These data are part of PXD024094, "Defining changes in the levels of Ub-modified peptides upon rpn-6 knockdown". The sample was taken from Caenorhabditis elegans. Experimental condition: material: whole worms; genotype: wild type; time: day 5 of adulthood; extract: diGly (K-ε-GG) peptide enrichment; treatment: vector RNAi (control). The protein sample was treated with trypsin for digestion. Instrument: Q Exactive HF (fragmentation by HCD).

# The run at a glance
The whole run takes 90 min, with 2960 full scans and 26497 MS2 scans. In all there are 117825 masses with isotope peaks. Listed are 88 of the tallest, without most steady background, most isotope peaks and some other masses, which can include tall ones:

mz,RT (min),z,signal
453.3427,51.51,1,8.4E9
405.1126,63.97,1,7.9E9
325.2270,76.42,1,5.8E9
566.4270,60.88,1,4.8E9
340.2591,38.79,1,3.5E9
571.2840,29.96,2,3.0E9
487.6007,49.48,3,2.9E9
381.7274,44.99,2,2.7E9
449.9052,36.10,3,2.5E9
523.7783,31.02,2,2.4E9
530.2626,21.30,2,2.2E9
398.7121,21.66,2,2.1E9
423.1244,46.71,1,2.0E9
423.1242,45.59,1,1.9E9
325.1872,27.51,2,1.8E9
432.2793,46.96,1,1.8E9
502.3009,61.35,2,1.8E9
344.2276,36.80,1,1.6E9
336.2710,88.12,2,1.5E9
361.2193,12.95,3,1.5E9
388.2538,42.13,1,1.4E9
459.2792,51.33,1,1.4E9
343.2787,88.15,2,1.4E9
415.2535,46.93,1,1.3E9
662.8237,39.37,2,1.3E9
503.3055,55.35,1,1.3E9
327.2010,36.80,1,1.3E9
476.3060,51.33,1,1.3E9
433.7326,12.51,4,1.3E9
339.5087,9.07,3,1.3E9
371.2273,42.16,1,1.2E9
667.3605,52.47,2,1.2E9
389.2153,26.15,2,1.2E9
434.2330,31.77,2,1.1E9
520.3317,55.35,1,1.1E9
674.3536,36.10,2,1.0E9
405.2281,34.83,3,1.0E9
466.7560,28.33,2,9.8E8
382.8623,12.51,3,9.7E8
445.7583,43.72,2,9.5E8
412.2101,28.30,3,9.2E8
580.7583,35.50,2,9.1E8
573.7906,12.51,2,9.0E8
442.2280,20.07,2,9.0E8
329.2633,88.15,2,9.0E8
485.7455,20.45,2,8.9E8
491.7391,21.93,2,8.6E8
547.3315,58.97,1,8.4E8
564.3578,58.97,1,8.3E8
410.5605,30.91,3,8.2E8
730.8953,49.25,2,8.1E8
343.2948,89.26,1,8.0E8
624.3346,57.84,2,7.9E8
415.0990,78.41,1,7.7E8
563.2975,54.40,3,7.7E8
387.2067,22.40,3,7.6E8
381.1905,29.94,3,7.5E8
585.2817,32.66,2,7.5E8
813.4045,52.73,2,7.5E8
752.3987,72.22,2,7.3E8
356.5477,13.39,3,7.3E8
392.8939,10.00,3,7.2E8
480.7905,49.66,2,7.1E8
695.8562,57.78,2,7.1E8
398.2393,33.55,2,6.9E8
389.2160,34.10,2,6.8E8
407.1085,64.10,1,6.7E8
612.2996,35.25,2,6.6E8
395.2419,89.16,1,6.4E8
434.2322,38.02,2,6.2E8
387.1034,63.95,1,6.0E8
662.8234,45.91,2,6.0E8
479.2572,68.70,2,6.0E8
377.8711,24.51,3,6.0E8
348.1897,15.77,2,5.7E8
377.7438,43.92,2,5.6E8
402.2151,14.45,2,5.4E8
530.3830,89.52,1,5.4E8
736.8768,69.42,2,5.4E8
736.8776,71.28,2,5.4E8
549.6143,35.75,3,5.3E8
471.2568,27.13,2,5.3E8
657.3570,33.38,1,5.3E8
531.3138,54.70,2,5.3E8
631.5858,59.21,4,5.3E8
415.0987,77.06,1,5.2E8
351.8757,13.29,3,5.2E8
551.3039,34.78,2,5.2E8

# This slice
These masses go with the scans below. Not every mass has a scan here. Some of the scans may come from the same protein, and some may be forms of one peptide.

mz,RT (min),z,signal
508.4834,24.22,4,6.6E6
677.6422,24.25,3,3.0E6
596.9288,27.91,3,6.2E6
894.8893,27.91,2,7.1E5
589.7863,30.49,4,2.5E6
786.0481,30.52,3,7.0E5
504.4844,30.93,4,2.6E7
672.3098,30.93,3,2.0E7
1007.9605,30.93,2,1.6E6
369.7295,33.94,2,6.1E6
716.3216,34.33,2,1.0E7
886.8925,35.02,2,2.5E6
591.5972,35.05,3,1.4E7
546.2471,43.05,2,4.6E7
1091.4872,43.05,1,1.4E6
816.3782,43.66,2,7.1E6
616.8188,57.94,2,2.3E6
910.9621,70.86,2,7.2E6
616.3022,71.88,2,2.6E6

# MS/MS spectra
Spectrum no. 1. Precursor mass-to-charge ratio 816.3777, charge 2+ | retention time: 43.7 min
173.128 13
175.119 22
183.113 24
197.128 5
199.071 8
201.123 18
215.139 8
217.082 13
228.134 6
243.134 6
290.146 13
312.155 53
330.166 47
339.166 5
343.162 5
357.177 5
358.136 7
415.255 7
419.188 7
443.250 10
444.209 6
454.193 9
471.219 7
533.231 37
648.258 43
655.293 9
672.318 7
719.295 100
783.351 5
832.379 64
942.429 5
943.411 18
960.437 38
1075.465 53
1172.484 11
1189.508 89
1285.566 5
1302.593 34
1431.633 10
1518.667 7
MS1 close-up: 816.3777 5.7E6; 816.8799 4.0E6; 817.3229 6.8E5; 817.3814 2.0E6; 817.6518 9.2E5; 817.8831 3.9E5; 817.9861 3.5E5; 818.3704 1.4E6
Fragment matches: 175.119 [y1 +R]; 290.146 [y2 +D]; 419.188 [y3 +E]; 533.231 [y4 +N]; 648.258 [y5 +D]; 719.295 [y6 +A]; 832.379 [y7 +L]; 960.437 [y8 +Q]; 1075.465 [y9 +D]; 1189.508 [y10 +N]; 1302.593 [y11 +L]; 1431.633 [y12 +E]; 1518.667 [y13 +S]; 201.123 [b2 +LS]; 330.166 [b3 +E]; 443.250 [b4 +L]; 672.318 [b6 +ND]; 942.429 [y8-18]; 943.411 [y8-17]; 1172.484 [y10-17]; 1285.566 [y11-17]; 183.113 [b2-18]; 312.155 [b3-18]; 655.293 [b6-17]; 783.351 [b7-17]; 173.128 [a2]; 415.255 [a4]; 199.071 [internal-SE-18]; 215.139 [internal-EL-28]; 217.082 [internal-SE]; 228.134 [internal-LN]; 243.134 [internal-EL]; 339.166 [internal-ELN-18]; 343.162 [internal-LND]; 357.177 [internal-ELN]; 358.136 [internal-NDQ]; 444.209 [internal-SELN]; 471.219 [internal-LNDQ]
Sequences that fit: {"LSELNDQLADNEDR": "confident, 99%"}

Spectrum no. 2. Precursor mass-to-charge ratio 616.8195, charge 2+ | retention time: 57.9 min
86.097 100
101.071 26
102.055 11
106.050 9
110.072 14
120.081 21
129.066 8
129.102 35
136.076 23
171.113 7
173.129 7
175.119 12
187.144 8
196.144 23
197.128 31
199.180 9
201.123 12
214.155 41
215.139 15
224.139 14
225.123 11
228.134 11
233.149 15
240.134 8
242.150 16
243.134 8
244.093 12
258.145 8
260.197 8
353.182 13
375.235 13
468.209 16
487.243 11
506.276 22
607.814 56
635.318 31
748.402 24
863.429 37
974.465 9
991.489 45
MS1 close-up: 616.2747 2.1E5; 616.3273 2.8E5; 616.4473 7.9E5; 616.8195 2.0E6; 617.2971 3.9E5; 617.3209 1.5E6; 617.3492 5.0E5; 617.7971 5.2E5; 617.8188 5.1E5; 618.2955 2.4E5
Fragment matches: 175.119 [y1 +R]; 375.235 [y3 +SL]; 506.276 [y4 +M]; 635.318 [y5 +E]; 748.402 [y6 +L]; 863.429 [y7 +D]; 991.489 [y8 +Q]; 242.150 [b2 +QI]; 974.465 [y8-17]; 487.243 [y8-18^2+]; 224.139 [b2-18]; 225.123 [b2-17]; 353.182 [b3-17]; 468.209 [b4-17]; 101.071 [a1]; 214.155 [a2]; 607.814 [precursor-18^2+]; 173.129 [internal-SL-28]; 201.123 [internal-SL]; 215.139 [internal-LE-28]; 243.134 [internal-LE]; 244.093 [internal-QD]; 86.097 [immonium L/I]; 102.055 [immonium E]
Sequences that fit: {"QIQDLEMSLR": "confident, 99%"}

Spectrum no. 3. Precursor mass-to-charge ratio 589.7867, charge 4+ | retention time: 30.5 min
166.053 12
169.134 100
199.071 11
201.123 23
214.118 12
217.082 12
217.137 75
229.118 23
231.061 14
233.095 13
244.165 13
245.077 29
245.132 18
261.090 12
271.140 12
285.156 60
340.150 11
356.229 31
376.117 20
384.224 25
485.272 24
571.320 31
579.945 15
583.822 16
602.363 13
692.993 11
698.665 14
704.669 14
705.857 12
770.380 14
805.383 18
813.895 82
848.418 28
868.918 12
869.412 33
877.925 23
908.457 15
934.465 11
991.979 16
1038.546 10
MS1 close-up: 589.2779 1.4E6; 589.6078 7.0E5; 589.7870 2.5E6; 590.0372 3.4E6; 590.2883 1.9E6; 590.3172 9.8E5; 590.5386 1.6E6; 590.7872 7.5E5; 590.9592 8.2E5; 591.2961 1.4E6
Fragment matches: 602.363 [y4]; 1038.546 [y8]; 583.822 [y9^2+ +K]; 705.857 [y11^2+ +ED]; 770.380 [y12^2+ +E]; 813.895 [y13^2+ +S]; 877.925 [y14^2+ +Q]; 934.465 [y15^2+ +L]; 991.979 [y16^2+ +D]; 704.669 [y17^3+ +E]; 245.132 [b2 +LM]; 805.383 [y13-17^2+]; 868.918 [y14-18^2+]; 869.412 [y14-17^2+]; 217.137 [a2]; 376.117 [internal-MED]
Sequences that fit: {"LMEDLQSEEDKGNHQNK[+114.0429]VK": "probable, 85%", "LMEDLQSEEDKGNHQNKVK[+114.0429]": "unlikely, 10%"}
The doubt is over which residue is modified.

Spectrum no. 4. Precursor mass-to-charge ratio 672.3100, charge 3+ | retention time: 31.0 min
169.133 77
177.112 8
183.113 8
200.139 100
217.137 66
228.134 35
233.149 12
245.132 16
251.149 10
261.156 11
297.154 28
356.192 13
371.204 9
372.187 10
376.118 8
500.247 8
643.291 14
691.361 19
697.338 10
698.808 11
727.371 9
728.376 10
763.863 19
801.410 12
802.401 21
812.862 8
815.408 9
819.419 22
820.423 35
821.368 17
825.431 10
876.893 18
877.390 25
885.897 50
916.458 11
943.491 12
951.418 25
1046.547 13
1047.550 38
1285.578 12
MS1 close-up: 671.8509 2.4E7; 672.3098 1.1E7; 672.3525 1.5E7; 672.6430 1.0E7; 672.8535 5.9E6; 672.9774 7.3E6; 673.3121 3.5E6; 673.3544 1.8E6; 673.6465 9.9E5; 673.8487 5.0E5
Against scan 3, this peptide measures about 341.21 Da lighter. Recurring here: scan 3's b2. Shifted by that mass, divided by the ion's charge: that scan's y4 to 261.156 (y2 here), y8 to 697.338 (y6 here), y13^2+ to 643.291 (y11^2+ here), y15^2+ to 763.863 (y13^2+ here).
Fragment matches: 261.156 [y2 +NK]; 697.338 [y6]; 825.431 [y7 +K]; 1285.578 [y11]; 643.291 [y11^2+]; 763.863 [y13^2+ +LQ]; 885.897 [y15^2+ +ED]; 951.418 [y16^2+ +M]; 245.132 [b2 +LM]; 371.204 [y3-18]; 372.187 [y3-17]; 698.808 [y12-17^2+]; 812.862 [y14-17^2+]; 876.893 [y15-18^2+]; 877.390 [y15-17^2+]; 217.137 [a2]; 376.118 [internal-MED]
Sequences that fit: {"LMEDLQSEEDKGNHQNK": "confident, 99%"}

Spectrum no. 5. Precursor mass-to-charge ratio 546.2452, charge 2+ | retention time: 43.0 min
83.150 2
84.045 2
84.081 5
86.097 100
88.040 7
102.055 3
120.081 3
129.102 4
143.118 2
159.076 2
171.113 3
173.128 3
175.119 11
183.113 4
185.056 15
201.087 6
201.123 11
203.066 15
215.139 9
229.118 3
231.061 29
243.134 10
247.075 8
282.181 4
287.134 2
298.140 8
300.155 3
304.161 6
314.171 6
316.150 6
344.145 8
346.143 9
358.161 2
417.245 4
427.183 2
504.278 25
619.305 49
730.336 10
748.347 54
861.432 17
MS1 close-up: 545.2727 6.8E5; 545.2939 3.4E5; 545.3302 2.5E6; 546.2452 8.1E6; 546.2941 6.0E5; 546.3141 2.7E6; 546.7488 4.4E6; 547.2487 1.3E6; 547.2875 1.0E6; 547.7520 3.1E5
Fragment matches: 175.119 [y1 +R]; 304.161 [y2 +E]; 417.245 [y3 +L]; 504.278 [y4 +S]; 619.305 [y5 +D]; 748.347 [y6 +E]; 861.432 [y7 +L]; 231.061 [b2 +DD]; 344.145 [b3 +L]; 287.134 [y2-17]; 730.336 [y6-18]; 88.040 [a1]; 203.066 [a2]; 316.150 [a3]; 173.128 [internal-SL-28]; 183.113 [internal-SL-18]; 201.123 [internal-SL]; 215.139 [internal-LE-28]; 229.118 [internal-DL]; 243.134 [internal-LE]; 358.161 [internal-DLE]; 84.045 [immonium E-18]; 86.097 [immonium L/I]; 102.055 [immonium E]
Sequences that fit: {"DDLEDSLER": "confident, 99%"}

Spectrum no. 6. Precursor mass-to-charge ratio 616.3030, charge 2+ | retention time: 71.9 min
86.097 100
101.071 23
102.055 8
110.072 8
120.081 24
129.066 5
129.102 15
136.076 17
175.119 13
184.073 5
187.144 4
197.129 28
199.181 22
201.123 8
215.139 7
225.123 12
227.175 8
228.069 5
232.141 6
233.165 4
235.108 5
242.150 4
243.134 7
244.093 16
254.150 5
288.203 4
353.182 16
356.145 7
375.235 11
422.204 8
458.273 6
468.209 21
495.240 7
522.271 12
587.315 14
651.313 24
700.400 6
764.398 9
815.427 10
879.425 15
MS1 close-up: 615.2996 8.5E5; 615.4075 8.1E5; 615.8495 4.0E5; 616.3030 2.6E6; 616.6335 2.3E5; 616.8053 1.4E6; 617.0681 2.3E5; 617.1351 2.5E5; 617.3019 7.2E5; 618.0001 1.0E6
Fragment matches: 175.119 [y1 +R]; 288.203 [y2 +L]; 375.235 [y3 +S]; 522.271 [y4 +M[+15.9949]]; 651.313 [y5 +E]; 764.398 [y6 +L]; 879.425 [y7 +D]; 225.123 [b2 +[-17.0265]-QI]; 353.182 [b3 +Q]; 468.209 [b4 +D]; 458.273 [y4-64]; 587.315 [y5-64]; 700.400 [y6-64]; 815.427 [y7-64]; 495.240 [y8-18^2+]; 197.129 [a2]; 201.123 [internal-SL]; 215.139 [internal-LE-28]; 242.150 [internal-IQ]; 243.134 [internal-LE]; 244.093 [internal-QD]; 86.097 [immonium L/I]; 101.071 [immonium Q]; 102.055 [immonium E]
Sequences that fit: {"[-17.0265]-QIQDLEM[+15.9949]SLR": "confident, 99%"}

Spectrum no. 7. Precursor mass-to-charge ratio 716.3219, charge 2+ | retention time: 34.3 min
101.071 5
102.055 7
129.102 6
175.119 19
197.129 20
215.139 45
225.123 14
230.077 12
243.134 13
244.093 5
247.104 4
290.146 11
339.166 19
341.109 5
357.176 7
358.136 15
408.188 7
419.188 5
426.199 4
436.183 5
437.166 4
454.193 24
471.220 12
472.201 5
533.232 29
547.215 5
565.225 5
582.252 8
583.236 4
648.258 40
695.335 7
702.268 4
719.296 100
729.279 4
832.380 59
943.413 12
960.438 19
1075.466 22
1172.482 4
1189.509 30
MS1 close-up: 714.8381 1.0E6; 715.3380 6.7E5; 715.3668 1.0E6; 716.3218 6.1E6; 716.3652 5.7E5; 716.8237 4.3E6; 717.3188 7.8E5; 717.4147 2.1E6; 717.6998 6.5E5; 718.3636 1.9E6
Relative to scan 1, this peptide measures about 200.11 Da lighter. The peaks in common include scan 1's y3, y4, y5, y6, y7, y8, y9 and y10. Shifted by that mass: scan 1's b4 to 243.134 (b2 here), b6 to 472.201 (b4 here).
Fragment matches: 175.119 [y1 +R]; 290.146 [y2 +D]; 419.188 [y3 +E]; 533.232 [y4 +N]; 648.258 [y5 +D]; 719.296 [y6 +A]; 832.380 [y7 +L]; 960.438 [y8 +Q]; 1075.466 [y9 +D]; 1189.509 [y10 +N]; 243.134 [b2 +EL]; 357.176 [b3 +N]; 472.201 [b4 +D]; 702.268 [y6-17]; 943.413 [y8-17]; 1172.482 [y10-17]; 225.123 [b2-18]; 339.166 [b3-18]; 454.193 [b4-18]; 582.252 [b5-18]; 583.236 [b5-17]; 695.335 [b6-18]; 102.055 [a1]; 215.139 [a2]; 230.077 [internal-ND]; 244.093 [internal-DQ]; 358.136 [internal-NDQ]; 471.220 [internal-LNDQ]; 101.071 [immonium Q]
Sequences that fit: {"ELNDQLADNEDR": "confident, 99%"}

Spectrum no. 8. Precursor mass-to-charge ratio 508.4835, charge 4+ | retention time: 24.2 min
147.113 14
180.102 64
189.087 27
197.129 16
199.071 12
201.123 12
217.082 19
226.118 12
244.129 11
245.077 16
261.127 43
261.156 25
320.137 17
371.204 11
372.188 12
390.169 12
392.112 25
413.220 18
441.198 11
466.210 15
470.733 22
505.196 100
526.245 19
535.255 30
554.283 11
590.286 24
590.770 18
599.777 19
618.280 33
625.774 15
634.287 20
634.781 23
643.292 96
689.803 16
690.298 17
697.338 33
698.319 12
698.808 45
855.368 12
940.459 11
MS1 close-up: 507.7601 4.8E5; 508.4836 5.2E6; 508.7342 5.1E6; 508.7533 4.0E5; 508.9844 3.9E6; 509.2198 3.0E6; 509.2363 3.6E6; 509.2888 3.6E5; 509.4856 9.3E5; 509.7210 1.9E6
Against scan 4, this peptide measures about 16.00 Da heavier. Recurring here: scan 4's y2, y6 and y11^2+. Shifted by that mass: scan 4's b2 to 261.127.
Fragment matches: 147.113 [y1 +K]; 261.156 [y2 +N]; 697.338 [y6]; 413.220 [y7^2+ +K]; 940.459 [y8 +D]; 470.733 [y8^2+]; 535.255 [y9^2+ +E]; 599.777 [y10^2+ +E]; 643.292 [y11^2+ +S]; 261.127 [b2 +LM[+15.9949]]; 390.169 [b3 +E]; 505.196 [b4 +D]; 618.280 [b5 +L]; 244.129 [y2-17]; 371.204 [y3-18]; 372.188 [y3-17]; 526.245 [y9-18^2+]; 590.770 [y10-18^2+]; 634.287 [y11-18^2+]; 634.781 [y11-17^2+]; 698.319 [y12-18^2+]; 698.808 [y12-17^2+]; 197.129 [b2-64]; 441.198 [b4-64]; 554.283 [b5-64]; 590.286 [a5]; 189.087 [internal-SE-28]; 199.071 [internal-SE-18]; 217.082 [internal-SE]; 245.077 [internal-ED]; 392.112 [internal-M[+15.9949]ED]
Sequences that fit: {"LM[+15.9949]EDLQSEEDKGNHQNK": "confident, 99%"}

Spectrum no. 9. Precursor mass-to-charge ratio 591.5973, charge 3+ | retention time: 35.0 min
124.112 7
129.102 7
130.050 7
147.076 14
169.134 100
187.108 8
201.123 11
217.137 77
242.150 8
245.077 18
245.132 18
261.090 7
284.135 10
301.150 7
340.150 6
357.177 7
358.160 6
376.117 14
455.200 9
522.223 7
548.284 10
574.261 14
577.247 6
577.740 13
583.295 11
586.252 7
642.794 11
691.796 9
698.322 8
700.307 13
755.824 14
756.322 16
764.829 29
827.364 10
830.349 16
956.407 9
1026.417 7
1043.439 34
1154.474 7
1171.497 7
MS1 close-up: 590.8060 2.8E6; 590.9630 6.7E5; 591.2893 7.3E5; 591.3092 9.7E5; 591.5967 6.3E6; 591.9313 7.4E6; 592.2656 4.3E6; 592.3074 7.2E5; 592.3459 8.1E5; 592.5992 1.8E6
Relative to scan 4, the neutral mass is about 242.14 Da lighter. The peaks in common include scan 4's b2. Moved by the same mass, divided by the ion's charge: that scan's y6 to 455.200 (y4 here), y7 to 583.295 (y5 here), y11 to 1043.439 (y9 here), y11^2+ to 522.223 (y9^2+ here), y13^2+ to 642.794 (y11^2+ here).
Fragment matches: 147.076 [y1 +Q]; 284.135 [y2 +H]; 455.200 [y4 +GN]; 583.295 [y5 +K]; 698.322 [y6 +D]; 827.364 [y7 +E]; 956.407 [y8 +E]; 1043.439 [y9 +S]; 522.223 [y9^2+]; 1171.497 [y10 +Q]; 586.252 [y10^2+]; 642.794 [y11^2+ +L]; 700.307 [y12^2+ +D]; 764.829 [y13^2+ +E]; 830.349 [y14^2+ +M]; 245.132 [b2 +LM]; 130.050 [y1-17]; 1026.417 [y9-17]; 1154.474 [y10-17]; 577.247 [y10-18^2+]; 577.740 [y10-17^2+]; 691.796 [y12-17^2+]; 755.824 [y13-18^2+]; 756.322 [y13-17^2+]; 217.137 [a2]; 242.150 [internal-LQ]; 245.077 [internal-ED]; 261.090 [internal-ME]; 301.150 [internal-DKG]; 340.150 [internal-EDL-18]; 357.177 [internal-DLQ]; 358.160 [internal-EDL]; 376.117 [internal-MED]
Sequences that fit: {"LMEDLQSEEDKGNHQ": "confident, 99%"}

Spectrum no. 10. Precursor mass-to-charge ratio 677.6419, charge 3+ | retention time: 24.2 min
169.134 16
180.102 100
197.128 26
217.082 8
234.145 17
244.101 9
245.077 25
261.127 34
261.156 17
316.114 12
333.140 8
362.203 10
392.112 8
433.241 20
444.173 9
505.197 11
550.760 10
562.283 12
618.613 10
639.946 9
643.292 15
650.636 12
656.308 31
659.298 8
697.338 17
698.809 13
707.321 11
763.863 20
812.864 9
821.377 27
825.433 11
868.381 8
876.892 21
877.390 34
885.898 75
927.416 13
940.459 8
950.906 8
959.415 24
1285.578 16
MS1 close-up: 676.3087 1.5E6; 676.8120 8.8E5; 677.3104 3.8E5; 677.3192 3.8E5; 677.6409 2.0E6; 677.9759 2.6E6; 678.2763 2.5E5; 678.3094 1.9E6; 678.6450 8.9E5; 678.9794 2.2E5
Same neutral mass as scan 8, at another charge and at about the same time. The peaks in common include that scan's b2, b4, y2, y6, y8 and y11^2+.
Fragment matches: 261.156 [y2 +NK]; 697.338 [y6]; 825.433 [y7 +K]; 940.459 [y8 +D]; 1285.578 [y11 +SEE]; 643.292 [y11^2+]; 707.321 [y12^2+ +Q]; 763.863 [y13^2+ +L]; 821.377 [y14^2+ +D]; 959.415 [y16^2+ +M[+15.9949]E]; 639.946 [y16^3+]; 261.127 [b2 +LM[+15.9949]]; 505.197 [b4 +ED]; 698.809 [y12-17^2+]; 877.390 [y15-17^2+]; 927.416 [y16-64^2+]; 950.906 [y16-17^2+]; 197.128 [b2-64]; 656.308 [precursor-64^3+]; 217.082 [internal-SE]; 245.077 [internal-ED]; 392.112 [internal-M[+15.9949]ED]
Sequences that fit: {"LM[+15.9949]EDLQSEEDKGNHQNK": "confident, 99%"}

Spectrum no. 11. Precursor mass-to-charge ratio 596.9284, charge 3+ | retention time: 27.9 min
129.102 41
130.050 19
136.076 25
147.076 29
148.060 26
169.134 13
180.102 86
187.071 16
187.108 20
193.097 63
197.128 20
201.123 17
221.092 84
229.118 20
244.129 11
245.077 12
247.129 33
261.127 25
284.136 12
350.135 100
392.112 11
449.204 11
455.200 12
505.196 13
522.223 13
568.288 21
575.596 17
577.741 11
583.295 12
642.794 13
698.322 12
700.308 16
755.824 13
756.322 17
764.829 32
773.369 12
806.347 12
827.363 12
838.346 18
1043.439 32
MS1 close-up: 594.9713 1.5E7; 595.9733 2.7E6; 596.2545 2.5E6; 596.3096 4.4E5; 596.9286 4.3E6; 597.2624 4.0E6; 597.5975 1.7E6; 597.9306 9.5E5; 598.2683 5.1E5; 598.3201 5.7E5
Against scan 9, this peptide measures about 15.99 Da heavier. Recurring here: that scan's y5, y6, y7, y9, y9^2+, y11^2+, y12^2+ and y13^2+. Moved by the same mass, divided by the ion's charge: scan 9's b2 to 261.127, y14^2+ to 838.346.
Fragment matches: 147.076 [y1 +Q]; 284.136 [y2 +H]; 455.200 [y4 +GN]; 583.295 [y5 +K]; 698.322 [y6 +D]; 827.363 [y7 +E]; 1043.439 [y9 +SE]; 522.223 [y9^2+]; 642.794 [y11^2+ +LQ]; 700.308 [y12^2+ +D]; 764.829 [y13^2+ +E]; 838.346 [y14^2+ +M[+15.9949]]; 261.127 [b2 +LM[+15.9949]]; 505.196 [b4 +ED]; 130.050 [y1-17]; 577.741 [y10-17^2+]; 755.824 [y13-18^2+]; 756.322 [y13-17^2+]; 806.347 [y14-64^2+]; 197.128 [b2-64]; 575.596 [precursor-64^3+]; 392.112 [internal-M[+15.9949]ED]
Sequences that fit: {"LM[+15.9949]EDLQSEEDKGNHQ": "confident, 99%"}

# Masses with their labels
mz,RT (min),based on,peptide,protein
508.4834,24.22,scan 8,LM[+15.9949]EDLQSEEDKGNHQNK,unc-54
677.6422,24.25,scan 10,LM[+15.9949]EDLQSEEDKGNHQNK,unc-54
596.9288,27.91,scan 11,LM[+15.9949]EDLQSEEDKGNHQ,unc-54
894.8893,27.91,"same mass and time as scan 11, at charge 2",LM[+15.9949]EDLQSEEDKGNHQ,unc-54
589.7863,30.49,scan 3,LMEDLQSEEDKGNHQNK[+114.0429]VK (site uncertain),unc-54
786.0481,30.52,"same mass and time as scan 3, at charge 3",LMEDLQSEEDKGNHQNK[+114.0429]VK (site uncertain),unc-54
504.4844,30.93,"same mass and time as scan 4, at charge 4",LMEDLQSEEDKGNHQNK,unc-54
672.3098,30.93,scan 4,LMEDLQSEEDKGNHQNK,unc-54
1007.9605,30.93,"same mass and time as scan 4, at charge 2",LMEDLQSEEDKGNHQNK,unc-54
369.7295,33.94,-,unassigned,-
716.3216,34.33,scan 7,ELNDQLADNEDR,unc-54
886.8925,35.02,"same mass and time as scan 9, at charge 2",LMEDLQSEEDKGNHQ,unc-54
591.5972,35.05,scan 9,LMEDLQSEEDKGNHQ,unc-54
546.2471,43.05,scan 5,DDLEDSLER,unc-54
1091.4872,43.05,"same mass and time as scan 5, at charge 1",DDLEDSLER,unc-54
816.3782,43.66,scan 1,LSELNDQLADNEDR,unc-54
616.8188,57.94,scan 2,QIQDLEMSLR,unc-54
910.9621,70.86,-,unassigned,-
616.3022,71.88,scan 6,[-17.0265]-QIQDLEM[+15.9949]SLR,unc-54

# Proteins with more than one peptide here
- Scans 1, 2, 3, 4, 5, 6, 7, 8, 9, 10 and 11: 7 peptides of Myosin-4 (unc-54, P02566). These scans cover residues 928-941, 962-971, 1015-1033 and 1041-1049 of its 1963 residues.